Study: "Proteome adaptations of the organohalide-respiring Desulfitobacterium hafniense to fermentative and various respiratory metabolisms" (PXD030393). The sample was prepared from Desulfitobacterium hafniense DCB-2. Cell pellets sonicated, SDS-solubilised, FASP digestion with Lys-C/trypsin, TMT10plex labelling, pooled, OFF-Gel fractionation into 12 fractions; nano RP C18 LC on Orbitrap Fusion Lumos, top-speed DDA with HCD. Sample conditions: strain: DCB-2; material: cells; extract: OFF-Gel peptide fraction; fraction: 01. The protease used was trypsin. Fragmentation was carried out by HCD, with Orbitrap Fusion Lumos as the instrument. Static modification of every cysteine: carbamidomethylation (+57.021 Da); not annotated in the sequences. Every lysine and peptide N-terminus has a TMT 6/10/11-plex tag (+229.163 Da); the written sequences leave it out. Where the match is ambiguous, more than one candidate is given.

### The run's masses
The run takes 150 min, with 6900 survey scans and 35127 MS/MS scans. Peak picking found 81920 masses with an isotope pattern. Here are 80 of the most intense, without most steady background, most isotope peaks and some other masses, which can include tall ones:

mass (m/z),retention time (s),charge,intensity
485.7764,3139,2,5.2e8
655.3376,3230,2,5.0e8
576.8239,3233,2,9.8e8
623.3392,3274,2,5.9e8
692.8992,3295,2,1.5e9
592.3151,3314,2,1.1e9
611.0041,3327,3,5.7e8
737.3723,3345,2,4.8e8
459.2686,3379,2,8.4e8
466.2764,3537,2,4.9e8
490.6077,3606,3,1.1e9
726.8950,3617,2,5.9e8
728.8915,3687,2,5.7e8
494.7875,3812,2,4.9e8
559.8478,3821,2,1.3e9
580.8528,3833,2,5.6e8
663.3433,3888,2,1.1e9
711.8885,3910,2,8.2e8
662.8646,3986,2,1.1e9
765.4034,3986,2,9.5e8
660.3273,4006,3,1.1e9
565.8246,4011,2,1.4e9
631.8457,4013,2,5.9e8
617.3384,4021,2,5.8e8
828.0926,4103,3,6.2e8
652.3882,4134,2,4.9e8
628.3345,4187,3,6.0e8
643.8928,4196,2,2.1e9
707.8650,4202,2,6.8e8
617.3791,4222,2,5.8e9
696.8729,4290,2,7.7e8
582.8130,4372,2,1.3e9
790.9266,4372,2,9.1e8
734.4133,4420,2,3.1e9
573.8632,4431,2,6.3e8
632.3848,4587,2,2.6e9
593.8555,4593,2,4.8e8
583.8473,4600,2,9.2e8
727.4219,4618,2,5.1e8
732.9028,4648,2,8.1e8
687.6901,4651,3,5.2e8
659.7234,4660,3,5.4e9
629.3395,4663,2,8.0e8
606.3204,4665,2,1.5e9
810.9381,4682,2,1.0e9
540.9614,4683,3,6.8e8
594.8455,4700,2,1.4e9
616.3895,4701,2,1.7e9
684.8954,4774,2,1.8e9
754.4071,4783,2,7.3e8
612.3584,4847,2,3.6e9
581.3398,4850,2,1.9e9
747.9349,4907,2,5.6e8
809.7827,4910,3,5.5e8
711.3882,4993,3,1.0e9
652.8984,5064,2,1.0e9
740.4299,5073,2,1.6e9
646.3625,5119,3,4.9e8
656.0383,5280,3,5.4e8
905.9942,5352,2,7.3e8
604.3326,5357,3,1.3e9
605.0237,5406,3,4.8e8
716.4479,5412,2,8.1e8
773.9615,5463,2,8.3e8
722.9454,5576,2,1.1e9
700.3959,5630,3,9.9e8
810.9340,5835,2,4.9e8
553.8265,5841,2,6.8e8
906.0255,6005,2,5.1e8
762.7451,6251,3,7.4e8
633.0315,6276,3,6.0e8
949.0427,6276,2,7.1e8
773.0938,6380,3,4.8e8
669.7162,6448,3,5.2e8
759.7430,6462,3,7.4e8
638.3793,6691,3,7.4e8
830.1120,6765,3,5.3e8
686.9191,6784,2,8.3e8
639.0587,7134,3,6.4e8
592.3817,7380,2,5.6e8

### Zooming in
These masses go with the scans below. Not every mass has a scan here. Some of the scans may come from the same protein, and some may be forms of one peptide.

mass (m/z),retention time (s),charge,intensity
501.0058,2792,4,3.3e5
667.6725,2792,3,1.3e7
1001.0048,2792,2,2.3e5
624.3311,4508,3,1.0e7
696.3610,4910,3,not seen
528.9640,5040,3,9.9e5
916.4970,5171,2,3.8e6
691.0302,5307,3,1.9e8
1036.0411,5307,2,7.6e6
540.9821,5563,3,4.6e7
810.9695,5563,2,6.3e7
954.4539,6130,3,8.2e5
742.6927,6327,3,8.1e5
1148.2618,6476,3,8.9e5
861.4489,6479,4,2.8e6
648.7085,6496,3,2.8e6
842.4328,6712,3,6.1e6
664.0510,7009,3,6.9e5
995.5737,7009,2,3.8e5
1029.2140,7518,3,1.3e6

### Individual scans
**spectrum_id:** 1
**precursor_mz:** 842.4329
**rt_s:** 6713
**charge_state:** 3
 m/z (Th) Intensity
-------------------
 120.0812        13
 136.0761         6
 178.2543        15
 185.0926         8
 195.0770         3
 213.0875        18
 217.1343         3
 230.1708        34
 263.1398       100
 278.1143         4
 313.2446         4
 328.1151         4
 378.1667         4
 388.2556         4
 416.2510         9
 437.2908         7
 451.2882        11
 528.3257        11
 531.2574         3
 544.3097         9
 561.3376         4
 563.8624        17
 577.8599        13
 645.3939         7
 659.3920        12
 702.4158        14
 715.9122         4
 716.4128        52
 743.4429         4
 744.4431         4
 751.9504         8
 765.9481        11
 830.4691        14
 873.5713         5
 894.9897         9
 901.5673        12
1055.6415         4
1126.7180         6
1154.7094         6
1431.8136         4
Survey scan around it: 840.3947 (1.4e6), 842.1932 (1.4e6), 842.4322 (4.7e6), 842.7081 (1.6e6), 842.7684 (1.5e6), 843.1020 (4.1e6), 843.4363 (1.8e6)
Peak labels: y2 +PF 263.1398, y3 +D 378.1667, b1 +W 416.2510, b2 +Q 544.3097, b3 +K 901.5673, b3²⁺ 451.2882, b5 +PG 1055.6415, b5²⁺ 528.3257, b6 +V 1154.7094, b6²⁺ 577.8599, b7²⁺ +Y 659.3920, b8 +N 1431.8136, b8²⁺ 716.4128, b9²⁺ +V 765.9481, b10²⁺ +E 830.4691, b11²⁺ +E 894.9897, a1 388.2556, a3 873.5713, a6 1126.7180, internal-DP-CO 185.0926, internal-DP 213.0875, internal-YN 278.1143, internal-DPD 328.1151, internal-PGVYN 531.2574, imm F 120.0812, imm Y 136.0761, whole tag 230.1708
Proposed peptide: WQKPGVYNVEEFDPDPF (confident)
Protein: Saccharopine dehydrogenase (Dhaf_1555, B8FP80)

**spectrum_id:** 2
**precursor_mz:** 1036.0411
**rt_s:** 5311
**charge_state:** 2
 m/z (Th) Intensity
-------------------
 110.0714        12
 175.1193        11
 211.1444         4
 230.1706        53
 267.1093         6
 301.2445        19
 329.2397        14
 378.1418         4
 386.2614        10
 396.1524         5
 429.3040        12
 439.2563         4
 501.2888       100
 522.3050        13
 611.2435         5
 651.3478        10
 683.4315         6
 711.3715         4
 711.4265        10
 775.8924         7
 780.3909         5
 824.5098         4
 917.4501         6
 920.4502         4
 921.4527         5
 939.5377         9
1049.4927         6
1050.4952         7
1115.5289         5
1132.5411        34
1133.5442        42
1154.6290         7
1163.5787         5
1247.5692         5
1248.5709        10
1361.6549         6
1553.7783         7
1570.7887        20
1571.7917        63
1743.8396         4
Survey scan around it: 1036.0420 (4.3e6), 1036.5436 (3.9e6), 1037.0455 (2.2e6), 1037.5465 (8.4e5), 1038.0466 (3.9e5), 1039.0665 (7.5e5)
Peak labels: y1 +R 175.1193, y4 +LFS 522.3050, y5 +E 651.3478, y6 +E 780.3909, y7 +H 917.4501, y9 +SQ 1132.5411, y10 +D 1247.5692, y13 +PLI 1570.7887, b1 +V 329.2397, b2 +G 386.2614, b3 +D 501.2888, b5 +PL 711.4265, b6 +I 824.5098, b7 +D 939.5377, b9 +SQ 1154.6290, a1 301.2445, a5 683.4315, internal-PL 211.1444, internal-HE 267.1093, internal-HEE-H2O 378.1418, internal-HEE 396.1524, internal-DPLI 439.2563, imm H 110.0714, whole tag 230.1706, y9 iso1 1133.5442
Proposed peptide: VGDPLIDSQHEELFSR (confident)
Protein: Hemerythrin-like metal-binding protein (Dhaf_2262, B8FST2)

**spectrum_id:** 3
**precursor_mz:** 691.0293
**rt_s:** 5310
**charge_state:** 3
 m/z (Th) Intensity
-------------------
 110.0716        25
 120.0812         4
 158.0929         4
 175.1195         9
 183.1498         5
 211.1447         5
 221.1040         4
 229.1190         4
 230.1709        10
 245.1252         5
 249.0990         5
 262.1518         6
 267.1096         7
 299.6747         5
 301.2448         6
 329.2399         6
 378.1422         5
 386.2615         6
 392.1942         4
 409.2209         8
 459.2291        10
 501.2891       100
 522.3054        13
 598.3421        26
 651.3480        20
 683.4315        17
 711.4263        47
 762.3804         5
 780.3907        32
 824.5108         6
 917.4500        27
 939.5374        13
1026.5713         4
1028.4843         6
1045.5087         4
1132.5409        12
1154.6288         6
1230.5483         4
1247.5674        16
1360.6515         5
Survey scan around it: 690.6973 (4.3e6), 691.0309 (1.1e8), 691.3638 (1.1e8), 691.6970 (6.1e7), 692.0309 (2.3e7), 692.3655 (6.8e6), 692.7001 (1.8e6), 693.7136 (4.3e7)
The same neutral mass as scan 2, in a different charge state and at about the same time. Recurring here: that scan's b9, y1, y4, y5, y6, y7, y9 and y10.
Peak labels: y1 +R 175.1195, y2 +S 262.1518, y3 +F 409.2209, y4 +L 522.3054, y5 +E 651.3480, y6 +E 780.3907, y7 +H 917.4500, y7²⁺ 459.2291, y8 +Q 1045.5087, y9 +S 1132.5409, y10 +D 1247.5674, y11 +I 1360.6515, b1 +V 329.2399, b2 +G 386.2615, b3 +D 501.2891, b4 +P 598.3421, b5 +L 711.4263, b6 +I 824.5108, b7 +D 939.5374, b8 +S 1026.5713, b9 +Q 1154.6288, y1-NH3 158.0929, y2-NH3 245.1252, y3-NH3 392.1942, y6-H2O 762.3804, y8-NH3 1028.4843, y10-NH3 1230.5483, a1 301.2448, a5 683.4315, internal-PL-CO 183.1498, internal-PL 211.1447, internal-ID 229.1190, internal-HE-H2O 249.0990, internal-HE 267.1096, imm H 110.0716, imm F 120.0812, whole tag 230.1709
Proposed peptide: VGDPLIDSQHEELFSR (confident)
Protein: Hemerythrin-like metal-binding protein (Dhaf_2262, B8FST2)

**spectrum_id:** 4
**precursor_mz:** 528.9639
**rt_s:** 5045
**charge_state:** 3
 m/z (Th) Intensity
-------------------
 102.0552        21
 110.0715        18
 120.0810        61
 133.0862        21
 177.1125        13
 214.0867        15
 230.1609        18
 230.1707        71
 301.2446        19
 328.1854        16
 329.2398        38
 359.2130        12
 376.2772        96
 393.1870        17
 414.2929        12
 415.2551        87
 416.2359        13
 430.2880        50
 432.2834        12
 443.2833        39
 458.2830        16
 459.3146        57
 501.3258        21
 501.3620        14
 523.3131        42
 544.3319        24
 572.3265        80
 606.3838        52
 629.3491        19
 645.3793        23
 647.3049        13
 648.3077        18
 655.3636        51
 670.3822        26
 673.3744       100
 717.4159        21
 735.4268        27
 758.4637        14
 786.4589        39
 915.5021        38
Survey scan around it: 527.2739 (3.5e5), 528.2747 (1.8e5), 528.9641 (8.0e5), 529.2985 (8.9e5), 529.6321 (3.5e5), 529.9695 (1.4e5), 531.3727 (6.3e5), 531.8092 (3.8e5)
Peak labels: y1 +K 376.2772, y2 +M(ox) 523.3131, y3 +F 670.3822, b1 +V 329.2398, b2 +N 443.2833, b3 +E 572.3265, b4 +T 673.3744, b5 +L 786.4589, b6 +E 915.5021, y2-CH4SO 459.3146, y3-CH4SO 606.3838, y4-CH4SO 735.4268, b4-H2O 655.3636, a1 301.2446, a3 544.3319, a4 645.3793, a5 758.4637, imm E 102.0552, imm F 120.0810, whole tag 230.1707
Proposed peptide: VNETLEFM(ox)K (confident)
Protein: Hemerythrin-like metal-binding protein (Dhaf_2262, B8FST2)

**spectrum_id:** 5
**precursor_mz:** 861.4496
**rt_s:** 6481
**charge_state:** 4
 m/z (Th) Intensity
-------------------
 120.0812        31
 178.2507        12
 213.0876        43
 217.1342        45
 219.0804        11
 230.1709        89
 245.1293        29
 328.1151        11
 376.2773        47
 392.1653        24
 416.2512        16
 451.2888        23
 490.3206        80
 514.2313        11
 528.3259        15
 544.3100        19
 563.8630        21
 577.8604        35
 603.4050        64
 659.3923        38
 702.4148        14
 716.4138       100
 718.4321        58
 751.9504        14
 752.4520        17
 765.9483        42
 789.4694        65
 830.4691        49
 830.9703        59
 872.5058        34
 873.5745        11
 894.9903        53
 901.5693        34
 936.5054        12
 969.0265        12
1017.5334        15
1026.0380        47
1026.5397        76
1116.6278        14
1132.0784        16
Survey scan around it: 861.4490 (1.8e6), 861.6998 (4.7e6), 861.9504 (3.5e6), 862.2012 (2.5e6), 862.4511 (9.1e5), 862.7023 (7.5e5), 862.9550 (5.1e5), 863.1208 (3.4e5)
Relative to scan 1, the neutral mass is about 917.49 Da heavier. Recurring here: scan 1's b3²⁺, b5²⁺, b6²⁺, b7²⁺, b8²⁺, b9²⁺, b10²⁺ and b11²⁺.
Peak labels: y1 +K 376.2773, y2 +N 490.3206, y3 +L 603.4050, y4 +D 718.4321, y5 +A 789.4694, y6 +M(ox) 936.5054, b1 +W 416.2512, b2 +Q 544.3100, b3 +K 901.5693, b3²⁺ 451.2888, b5²⁺ +PG 528.3259, b6²⁺ +V 577.8604, b7²⁺ +Y 659.3923, b8²⁺ +N 716.4138, b9²⁺ +V 765.9483, b10²⁺ +E 830.4691, b11²⁺ +E 894.9903, b13²⁺ +FD 1026.0380, b15²⁺ +PD 1132.0784, y6-CH4SO 872.5058, y8-CH4SO 1116.6278, b13-NH3²⁺ 1017.5334, a3 873.5745, internal-DP 213.0876, internal-PF-CO 217.1342, internal-M(ox)A 219.0804, internal-PF 245.1293, internal-DPD 328.1151, internal-PFM(ox) 392.1653, imm F 120.0812, whole tag 230.1709, b10²⁺ iso1 830.9703, b13²⁺ iso1 1026.5397
Proposed peptide: WQKPGVYNVEEFDPDPFM(ox)ADLNK (confident)
Protein: Saccharopine dehydrogenase (Dhaf_1555, B8FP80)

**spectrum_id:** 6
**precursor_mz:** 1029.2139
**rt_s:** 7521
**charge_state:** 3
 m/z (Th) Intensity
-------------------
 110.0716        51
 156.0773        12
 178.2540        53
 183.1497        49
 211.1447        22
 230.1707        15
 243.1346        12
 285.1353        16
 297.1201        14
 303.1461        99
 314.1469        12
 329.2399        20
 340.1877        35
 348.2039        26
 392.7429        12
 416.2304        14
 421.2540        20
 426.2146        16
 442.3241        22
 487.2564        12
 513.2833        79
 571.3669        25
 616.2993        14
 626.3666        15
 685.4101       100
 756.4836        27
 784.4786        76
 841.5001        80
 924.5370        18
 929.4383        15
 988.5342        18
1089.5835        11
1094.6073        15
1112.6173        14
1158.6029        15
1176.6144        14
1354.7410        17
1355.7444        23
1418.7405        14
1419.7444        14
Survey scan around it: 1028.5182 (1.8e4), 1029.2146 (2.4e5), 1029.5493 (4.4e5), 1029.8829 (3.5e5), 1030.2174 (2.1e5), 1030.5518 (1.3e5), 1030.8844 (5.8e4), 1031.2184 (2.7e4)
Peak labels: y2 +HF 303.1461, y3 +L 416.2304, y4 +P 513.2833, y5 +I 626.3666, b1 +V 329.2399, b2 +L 442.3241, b3 +E 571.3669, b4 +N 685.4101, b5 +V 784.4786, b6 +G 841.5001, b7 +M(ox) 988.5342, b8 +T 1089.5835, b9 +S 1176.6144, b11 +IE 1418.7405, y2-H2O 285.1353, b7-CH4SO 924.5370, b9-CH4SO 1112.6173, b9-H2O 1158.6029, b11-CH4SO 1354.7410, a5 756.4836, internal-PI-CO 183.1497, internal-PI 211.1447, internal-LE 243.1346, internal-GQQ 314.1469, internal-IEP 340.1877, internal-PLH 348.2039, internal-PIEF 487.2564, internal-PIEFE 616.2993, imm H 110.0716, whole tag 230.1707, b11-CH4SO iso1 1355.7444, b11 iso1 1419.7444
Proposed peptide: VLENVGM(ox)TSIEPIEFEGQQIIPLHF (confident)
Protein: Saccharopine dehydrogenase (Dhaf_1555, B8FP80)

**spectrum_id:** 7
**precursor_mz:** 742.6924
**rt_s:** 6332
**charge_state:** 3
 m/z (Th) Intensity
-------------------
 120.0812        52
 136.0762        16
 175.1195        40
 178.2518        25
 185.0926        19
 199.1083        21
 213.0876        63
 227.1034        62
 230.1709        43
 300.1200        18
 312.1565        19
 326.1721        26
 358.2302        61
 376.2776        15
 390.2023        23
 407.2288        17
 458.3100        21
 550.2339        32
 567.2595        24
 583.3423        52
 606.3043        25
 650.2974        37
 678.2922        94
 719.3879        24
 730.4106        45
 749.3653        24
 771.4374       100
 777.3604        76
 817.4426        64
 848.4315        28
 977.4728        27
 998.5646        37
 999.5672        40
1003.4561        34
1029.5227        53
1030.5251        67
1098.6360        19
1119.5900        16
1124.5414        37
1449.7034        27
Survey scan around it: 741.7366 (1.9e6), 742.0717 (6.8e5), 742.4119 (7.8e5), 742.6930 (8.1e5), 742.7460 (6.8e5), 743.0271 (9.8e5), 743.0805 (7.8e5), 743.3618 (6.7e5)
Peak labels: y1 +R 175.1195, y5 606.3043, y6 +I 719.3879, y7 +E 848.4315, y8 +E 977.4728, y9 +F 1124.5414, y12 +PEV 1449.7034, b1 +C 390.2023, b2 +C 550.2339, b3 +Q 678.2922, b4 +V 777.3604, b6 +PE 1003.4561, a3 650.2974, a4 749.3653, internal-VPE 326.1721, imm F 120.0812, whole tag 230.1709
Proposed peptide: CCQVPEVFEEICIASR (confident)
Protein: Saccharopine dehydrogenase (Dhaf_1555, B8FP80)

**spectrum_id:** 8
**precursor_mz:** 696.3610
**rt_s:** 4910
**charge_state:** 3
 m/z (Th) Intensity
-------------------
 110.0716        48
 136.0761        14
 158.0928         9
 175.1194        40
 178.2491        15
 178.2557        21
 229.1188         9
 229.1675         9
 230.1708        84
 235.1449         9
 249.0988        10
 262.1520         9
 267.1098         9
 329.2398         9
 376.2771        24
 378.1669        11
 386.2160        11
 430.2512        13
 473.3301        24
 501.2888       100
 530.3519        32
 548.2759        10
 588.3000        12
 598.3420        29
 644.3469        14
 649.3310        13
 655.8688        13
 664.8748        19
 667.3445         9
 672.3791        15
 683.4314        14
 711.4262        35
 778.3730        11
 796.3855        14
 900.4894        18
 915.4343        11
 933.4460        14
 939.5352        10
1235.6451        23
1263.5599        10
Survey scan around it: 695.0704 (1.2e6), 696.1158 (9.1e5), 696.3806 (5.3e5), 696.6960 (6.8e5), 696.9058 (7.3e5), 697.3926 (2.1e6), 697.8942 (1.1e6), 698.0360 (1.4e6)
Peak labels: no ion series assigned
Proposed peptide: none found

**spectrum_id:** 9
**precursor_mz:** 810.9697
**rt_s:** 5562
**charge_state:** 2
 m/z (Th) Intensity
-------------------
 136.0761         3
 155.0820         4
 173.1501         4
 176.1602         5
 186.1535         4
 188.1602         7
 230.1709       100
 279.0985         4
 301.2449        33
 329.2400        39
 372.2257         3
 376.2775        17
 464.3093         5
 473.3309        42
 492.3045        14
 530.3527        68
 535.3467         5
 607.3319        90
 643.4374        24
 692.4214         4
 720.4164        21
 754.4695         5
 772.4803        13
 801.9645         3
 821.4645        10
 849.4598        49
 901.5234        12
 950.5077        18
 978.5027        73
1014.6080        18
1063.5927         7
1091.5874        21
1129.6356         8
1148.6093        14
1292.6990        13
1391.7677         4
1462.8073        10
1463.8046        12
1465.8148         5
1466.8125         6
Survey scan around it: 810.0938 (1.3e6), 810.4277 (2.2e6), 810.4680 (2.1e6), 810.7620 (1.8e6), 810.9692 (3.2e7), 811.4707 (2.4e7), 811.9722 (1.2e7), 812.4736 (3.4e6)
Peak labels: y1 +K 376.2775, y2 +P 473.3309, y3 +G 530.3527, y4 +I 643.4374, y5 +E 772.4803, y6 +E 901.5234, y7 +L 1014.6080, y8 +D 1129.6356, y9 +Y 1292.6990, b1 +V 329.2400, b2 +Y 492.3045, b3 +D 607.3319, b4 +L 720.4164, b5 +E 849.4598, b6 +E 978.5027, b7 +I 1091.5874, b8 +G 1148.6093, y5-H2O 754.4695, a1 301.2449, a2 464.3093, a4 692.4214, a5 821.4645, a6 950.5077, a7 1063.5927, p-H2O²⁺ 801.9645, internal-GP 155.0820, internal-YD 279.0985, imm Y 136.0761, whole tag 230.1709
Proposed peptide: VYDLEEIGPK (confident)
Protein: Saccharopine dehydrogenase (Dhaf_1555, B8FP80)

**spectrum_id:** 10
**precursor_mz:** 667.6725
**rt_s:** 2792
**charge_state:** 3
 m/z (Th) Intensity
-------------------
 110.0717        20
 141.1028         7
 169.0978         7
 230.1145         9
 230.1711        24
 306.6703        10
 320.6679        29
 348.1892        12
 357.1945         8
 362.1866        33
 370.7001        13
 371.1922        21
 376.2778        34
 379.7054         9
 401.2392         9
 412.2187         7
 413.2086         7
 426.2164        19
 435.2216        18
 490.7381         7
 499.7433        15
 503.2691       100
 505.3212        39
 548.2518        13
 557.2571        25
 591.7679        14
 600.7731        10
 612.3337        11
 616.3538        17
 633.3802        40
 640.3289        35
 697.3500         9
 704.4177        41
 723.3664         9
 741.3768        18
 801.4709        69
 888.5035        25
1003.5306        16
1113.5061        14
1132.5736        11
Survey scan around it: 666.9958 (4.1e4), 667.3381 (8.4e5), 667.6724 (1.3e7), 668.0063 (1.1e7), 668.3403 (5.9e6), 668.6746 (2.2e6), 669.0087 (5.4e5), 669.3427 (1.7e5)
Peak labels: y1 +K 376.2778, y2 +E 505.3212, y3 +Q 633.3802, y4 +A 704.4177, y5 +P 801.4709, y5²⁺ 401.2392, y6 +S 888.5035, y7 +D 1003.5306, y8 +E 1132.5736, b3 +SAD 503.2691, b4 +H 640.3289, b4²⁺ 320.6679, b5 +T 741.3768, b5²⁺ 371.1922, b6²⁺ +Q 435.2216, b7²⁺ +E 499.7433, b8 +D 1113.5061, b8²⁺ 557.2571, b9²⁺ +S 600.7731, y3-NH3 616.3538, b5-H2O 723.3664, b5-H2O²⁺ 362.1866, b6-H2O²⁺ 426.2164, b7-H2O²⁺ 490.7381, b8-H2O²⁺ 548.2518, b9-H2O²⁺ 591.7679, a4 612.3337, internal-PA-CO 141.1028, internal-PA 169.0978, internal-TQ 230.1145, imm H 110.0717, whole tag 230.1711
Proposed peptide: SADHTQEDSPAQEK (confident)
Protein: RNA polymerase, sigma 54 subunit, RpoN (Dhaf_4719, B8FXW3)

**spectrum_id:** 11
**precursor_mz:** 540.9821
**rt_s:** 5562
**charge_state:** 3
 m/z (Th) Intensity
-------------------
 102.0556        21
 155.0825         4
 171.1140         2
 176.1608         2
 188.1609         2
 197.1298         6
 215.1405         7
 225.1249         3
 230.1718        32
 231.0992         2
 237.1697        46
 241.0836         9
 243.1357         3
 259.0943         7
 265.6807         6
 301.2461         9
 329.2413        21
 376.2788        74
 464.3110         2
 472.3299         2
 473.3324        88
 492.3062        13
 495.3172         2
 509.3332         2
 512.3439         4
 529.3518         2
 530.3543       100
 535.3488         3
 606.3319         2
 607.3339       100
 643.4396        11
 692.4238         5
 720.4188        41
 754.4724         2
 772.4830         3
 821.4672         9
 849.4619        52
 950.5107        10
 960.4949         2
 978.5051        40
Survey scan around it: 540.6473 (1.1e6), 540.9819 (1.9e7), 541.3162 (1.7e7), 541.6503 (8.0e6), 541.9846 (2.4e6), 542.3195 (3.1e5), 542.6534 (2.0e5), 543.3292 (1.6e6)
The same neutral mass as scan 9, in a different charge state and at about the same time. The peaks in common include that scan's b4, b5, b6, y1, y2, y3, y4 and y5.
Peak labels: y1 +K 376.2788, y2 +P 473.3324, y2²⁺ 237.1697, y3 +G 530.3543, y3²⁺ 265.6807, y4 +I 643.4396, y5 +E 772.4830, b1 +V 329.2413, b2 +Y 492.3062, b3 +D 607.3339, b4 +L 720.4188, b5 +E 849.4619, b6 +E 978.5051, y3-H2O 512.3439, y5-H2O 754.4724, b6-H2O 960.4949, a1 301.2461, a2 464.3110, a4 692.4238, a5 821.4672, a6 950.5107, internal-GP 155.0825, internal-IG 171.1140, internal-LE-CO 215.1405, internal-LE-H2O 225.1249, internal-EE-CO 231.0992, internal-EE-H2O 241.0836, internal-LE 243.1357, internal-EE 259.0943, imm E 102.0556, whole tag 230.1718
Proposed peptide: VYDLEEIGPK (confident)
Protein: Saccharopine dehydrogenase (Dhaf_1555, B8FP80)

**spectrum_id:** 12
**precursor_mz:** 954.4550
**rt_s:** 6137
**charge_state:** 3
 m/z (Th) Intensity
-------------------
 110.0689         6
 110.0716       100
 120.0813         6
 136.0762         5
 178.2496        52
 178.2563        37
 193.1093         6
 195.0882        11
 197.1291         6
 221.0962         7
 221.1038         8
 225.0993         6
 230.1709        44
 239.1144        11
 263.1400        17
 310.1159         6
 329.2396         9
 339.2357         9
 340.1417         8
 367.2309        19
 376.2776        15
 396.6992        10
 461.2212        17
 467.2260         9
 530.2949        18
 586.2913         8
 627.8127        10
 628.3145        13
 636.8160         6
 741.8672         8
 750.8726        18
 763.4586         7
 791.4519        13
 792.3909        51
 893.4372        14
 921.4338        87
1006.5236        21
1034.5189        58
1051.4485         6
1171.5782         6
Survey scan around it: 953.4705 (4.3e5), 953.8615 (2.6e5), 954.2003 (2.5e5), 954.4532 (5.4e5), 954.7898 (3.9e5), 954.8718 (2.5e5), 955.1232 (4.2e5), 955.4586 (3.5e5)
Peak labels: y2 +PF 263.1400, b1 +H 367.2309, b2 +Y 530.2949, b4 +FD 792.3909, b4²⁺ 396.6992, b5 +E 921.4338, b5²⁺ 461.2212, b6 +I 1034.5189, b7 +H 1171.5782, b7²⁺ 586.2913, b8²⁺ +T 636.8160, b10²⁺ +ID 750.8726, b8-H2O²⁺ 627.8127, b10-H2O²⁺ 741.8672, a1 339.2357, a5 893.4372, a6 1006.5236, internal-HG 195.0882, internal-HT-H2O 221.1038, internal-HT 239.1144, internal-GDH 310.1159, internal-HTID 467.2260, imm H 110.0716, imm F 120.0813, imm Y 136.0762, whole tag 230.1709, b8-H2O²⁺ iso1 628.3145
Proposed peptide: HYFDEIHTIDIVDANGGDHGYPF (probable)
Protein: Saccharopine dehydrogenase (Dhaf_1555, B8FP80)

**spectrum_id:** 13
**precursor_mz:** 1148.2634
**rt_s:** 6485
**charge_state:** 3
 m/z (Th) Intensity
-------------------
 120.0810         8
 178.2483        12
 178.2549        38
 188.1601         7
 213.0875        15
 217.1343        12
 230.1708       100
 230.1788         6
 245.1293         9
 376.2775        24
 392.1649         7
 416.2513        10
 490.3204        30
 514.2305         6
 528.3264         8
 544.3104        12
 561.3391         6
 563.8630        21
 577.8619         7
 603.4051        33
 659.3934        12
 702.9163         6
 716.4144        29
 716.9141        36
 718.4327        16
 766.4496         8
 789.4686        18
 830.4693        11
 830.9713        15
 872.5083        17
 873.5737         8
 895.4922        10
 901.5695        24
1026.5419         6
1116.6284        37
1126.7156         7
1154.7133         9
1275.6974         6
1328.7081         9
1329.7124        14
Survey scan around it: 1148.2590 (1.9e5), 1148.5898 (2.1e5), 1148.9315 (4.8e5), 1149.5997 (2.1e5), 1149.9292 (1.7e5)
Same neutral mass as scan 5, in a different charge state and at about the same time. The peaks in common include that scan's b7²⁺, b8²⁺, b10²⁺, y1, y2, y3, y4 and y5.
Peak labels: y1 +K 376.2775, y2 +N 490.3204, y3 +L 603.4051, y4 +D 718.4327, y5 +A 789.4686, b1 +W 416.2513, b2 +Q 544.3104, b3 +K 901.5695, b5²⁺ +PG 528.3264, b6 +V 1154.7133, b6²⁺ 577.8619, b7²⁺ +Y 659.3934, b8²⁺ +N 716.4144, b10²⁺ +VE 830.4693, y6-CH4SO 872.5083, y8-CH4SO 1116.6284, y10-CH4SO 1328.7081, a3 873.5737, a6 1126.7156, internal-PFM(ox) 392.1649, imm F 120.0810, whole tag 230.1708, b8²⁺ iso1 716.9141, b10²⁺ iso1 830.9713, y10-CH4SO iso1 1329.7124
Proposed peptide: WQKPGVYNVEEFDPDPFM(ox)ADLNK (confident)
Protein: Saccharopine dehydrogenase (Dhaf_1555, B8FP80)

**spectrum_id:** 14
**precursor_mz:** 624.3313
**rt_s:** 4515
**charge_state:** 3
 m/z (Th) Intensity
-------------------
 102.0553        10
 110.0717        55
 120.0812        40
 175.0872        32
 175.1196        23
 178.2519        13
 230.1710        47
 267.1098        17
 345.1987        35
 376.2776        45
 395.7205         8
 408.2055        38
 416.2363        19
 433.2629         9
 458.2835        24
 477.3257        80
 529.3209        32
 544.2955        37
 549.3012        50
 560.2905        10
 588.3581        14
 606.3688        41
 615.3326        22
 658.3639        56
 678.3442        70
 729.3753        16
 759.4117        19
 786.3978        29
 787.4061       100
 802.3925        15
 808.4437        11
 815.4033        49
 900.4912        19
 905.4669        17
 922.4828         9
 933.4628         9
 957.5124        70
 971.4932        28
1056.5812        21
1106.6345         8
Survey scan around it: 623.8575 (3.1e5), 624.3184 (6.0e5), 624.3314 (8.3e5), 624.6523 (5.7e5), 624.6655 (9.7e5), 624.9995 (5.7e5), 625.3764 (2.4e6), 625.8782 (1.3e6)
Peak labels: y1 +R 175.1196, y5 549.3012, y6 +E 678.3442, y7 +H 815.4033, y7²⁺ 408.2055, y9 +GV 971.4932, b1 +D 345.1987, b2 +I 458.2835, b3 +A 529.3209, b4 +E 658.3639, b5 +E 787.4061, b6 +I 900.4912, b7 +G 957.5124, b8 +V 1056.5812, a5 759.4117, internal-HE 267.1098, imm E 102.0553, imm H 110.0717, whole tag 230.1710
Proposed peptide: DIAEEIGVHESTVSR (confident)
Protein: RNA polymerase, sigma 54 subunit, RpoN (Dhaf_4719, B8FXW3)

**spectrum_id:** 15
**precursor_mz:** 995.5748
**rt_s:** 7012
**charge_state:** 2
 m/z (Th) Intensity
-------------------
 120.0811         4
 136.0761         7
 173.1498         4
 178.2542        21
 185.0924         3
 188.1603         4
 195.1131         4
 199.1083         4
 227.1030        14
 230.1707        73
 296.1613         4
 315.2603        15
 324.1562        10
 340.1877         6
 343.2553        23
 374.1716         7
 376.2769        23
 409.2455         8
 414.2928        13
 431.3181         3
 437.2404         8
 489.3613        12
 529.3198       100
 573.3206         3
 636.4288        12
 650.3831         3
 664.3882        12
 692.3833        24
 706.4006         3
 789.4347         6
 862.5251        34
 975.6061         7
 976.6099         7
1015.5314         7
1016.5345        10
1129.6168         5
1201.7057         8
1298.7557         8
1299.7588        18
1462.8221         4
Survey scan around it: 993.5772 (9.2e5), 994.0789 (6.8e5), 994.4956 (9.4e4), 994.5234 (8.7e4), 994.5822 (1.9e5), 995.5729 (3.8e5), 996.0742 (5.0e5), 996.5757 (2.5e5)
Peak labels: y1 +K 376.2769, y2 +L 489.3613, y3 +F 636.4288, y5 +PE 862.5251, y6 +L 975.6061, y8 +PE 1201.7057, y9 +P 1298.7557, b1 +L 343.2553, b2 +A 414.2928, b3 +D 529.3198, b4 +Y 692.3833, b5 +P 789.4347, b7 +PE 1015.5314, a1 315.2603, a4 664.3882, internal-PP 195.1131, internal-PE-CO 199.1083, internal-PE 227.1030, internal-PPE 324.1562, internal-PEL 340.1877, internal-PEF 374.1716, internal-PPEL 437.2404, imm F 120.0811, imm Y 136.0761, whole tag 230.1707, y6 iso1 976.6099
Proposed peptide: LADYPPELPEFLK (confident)
Protein: RNA polymerase, sigma 54 subunit, RpoN (Dhaf_4719, B8FXW3)

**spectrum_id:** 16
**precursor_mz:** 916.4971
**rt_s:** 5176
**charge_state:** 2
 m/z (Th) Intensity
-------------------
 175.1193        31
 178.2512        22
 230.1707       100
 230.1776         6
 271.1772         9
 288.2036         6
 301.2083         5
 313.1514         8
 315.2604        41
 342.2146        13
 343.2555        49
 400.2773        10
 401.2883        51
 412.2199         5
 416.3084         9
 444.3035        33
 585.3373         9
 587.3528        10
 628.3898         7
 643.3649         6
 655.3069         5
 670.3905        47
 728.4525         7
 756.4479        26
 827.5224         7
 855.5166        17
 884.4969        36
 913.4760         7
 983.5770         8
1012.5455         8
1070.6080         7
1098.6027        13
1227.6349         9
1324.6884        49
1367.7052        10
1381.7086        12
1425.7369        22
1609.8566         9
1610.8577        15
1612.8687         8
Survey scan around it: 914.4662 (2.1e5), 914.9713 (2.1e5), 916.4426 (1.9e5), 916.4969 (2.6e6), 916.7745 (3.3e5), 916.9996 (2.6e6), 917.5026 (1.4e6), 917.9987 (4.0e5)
Peak labels: y1 +R 175.1193, y2 +I 288.2036, y3 +L 401.2883, y5 +AD 587.3528, b1 +I 343.2555, b2 +T 444.3035, b4 +PS 628.3898, b5 +Q 756.4479, b6 +V 855.5166, b7 +Q 983.5770, b8 +D 1098.6027, y2-NH3 271.1772, y6-CH4SO 670.3905, y8-CH4SO 913.4760, y9-CH4SO 1012.5455, y12-CH4SO 1324.6884, y13-CH4SO 1425.7369, b9-H2O 1227.6349, b11-CH4SO 1367.7052, a1 315.2604, a2 416.3084, a5 728.4525, a6 827.5224, a8 1070.6080, p-CH4SO²⁺ 884.4969, internal-PSQ 313.1514, internal-PSQV 412.2199, internal-PSQVQD 655.3069, whole tag 230.1707
Proposed peptide: ITPSQVQDM(ox)ADLIR (confident)
Protein: RNA polymerase, sigma 54 subunit, RpoN (Dhaf_4719, B8FXW3)

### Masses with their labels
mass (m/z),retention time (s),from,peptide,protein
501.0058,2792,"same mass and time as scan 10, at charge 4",SADHTQEDSPAQEK,"RNA polymerase, sigma 54 subunit, RpoN (B8FXW3)"
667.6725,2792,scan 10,SADHTQEDSPAQEK,"RNA polymerase, sigma 54 subunit, RpoN (B8FXW3)"
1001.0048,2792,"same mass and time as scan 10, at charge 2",SADHTQEDSPAQEK,"RNA polymerase, sigma 54 subunit, RpoN (B8FXW3)"
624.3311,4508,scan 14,DIAEEIGVHESTVSR,"RNA polymerase, sigma 54 subunit, RpoN (B8FXW3)"
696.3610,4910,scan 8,unknown,-
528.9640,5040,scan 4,VNETLEFM(ox)K,Hemerythrin-like metal-binding protein (B8FST2)
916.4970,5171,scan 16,ITPSQVQDM(ox)ADLIR,"RNA polymerase, sigma 54 subunit, RpoN (B8FXW3)"
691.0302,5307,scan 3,VGDPLIDSQHEELFSR,Hemerythrin-like metal-binding protein (B8FST2)
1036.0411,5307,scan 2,VGDPLIDSQHEELFSR,Hemerythrin-like metal-binding protein (B8FST2)
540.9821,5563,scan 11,VYDLEEIGPK,Saccharopine dehydrogenase (B8FP80)
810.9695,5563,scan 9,VYDLEEIGPK,Saccharopine dehydrogenase (B8FP80)
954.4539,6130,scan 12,HYFDEIHTIDIVDANGGDHGYPF,Saccharopine dehydrogenase (B8FP80)
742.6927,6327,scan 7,CCQVPEVFEEICIASR,Saccharopine dehydrogenase (B8FP80)
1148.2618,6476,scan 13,WQKPGVYNVEEFDPDPFM(ox)ADLNK,Saccharopine dehydrogenase (B8FP80)
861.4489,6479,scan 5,WQKPGVYNVEEFDPDPFM(ox)ADLNK,Saccharopine dehydrogenase (B8FP80)
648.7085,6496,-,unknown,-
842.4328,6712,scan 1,WQKPGVYNVEEFDPDPF,Saccharopine dehydrogenase (B8FP80)
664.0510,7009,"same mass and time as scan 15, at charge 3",LADYPPELPEFLK,"RNA polymerase, sigma 54 subunit, RpoN (B8FXW3)"
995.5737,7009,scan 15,LADYPPELPEFLK,"RNA polymerase, sigma 54 subunit, RpoN (B8FXW3)"
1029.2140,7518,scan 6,VLENVGM(ox)TSIEPIEFEGQQIIPLHF,Saccharopine dehydrogenase (B8FP80)

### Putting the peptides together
- Scans 1, 5, 6, 7, 9, 11, 12 and 13: 6 peptides of Saccharopine dehydrogenase (Dhaf_1555, B8FP80). These scans cover residues 20-35, 156-178, 214-223, 262-286 and 362-384 of its 401 residues.
- Scans 2, 3 and 4: 2 peptides of Hemerythrin-like metal-binding protein (Dhaf_2262, B8FST2). These scans cover residues 9-24 and 45-53 of its 139 residues.
- Scans 10, 14, 15 and 16: 4 peptides of RNA polymerase, sigma 54 subunit, RpoN (Dhaf_4719, B8FXW3). These scans cover residues 59-72, 202-214, 233-246 and 362-376 of its 467 residues.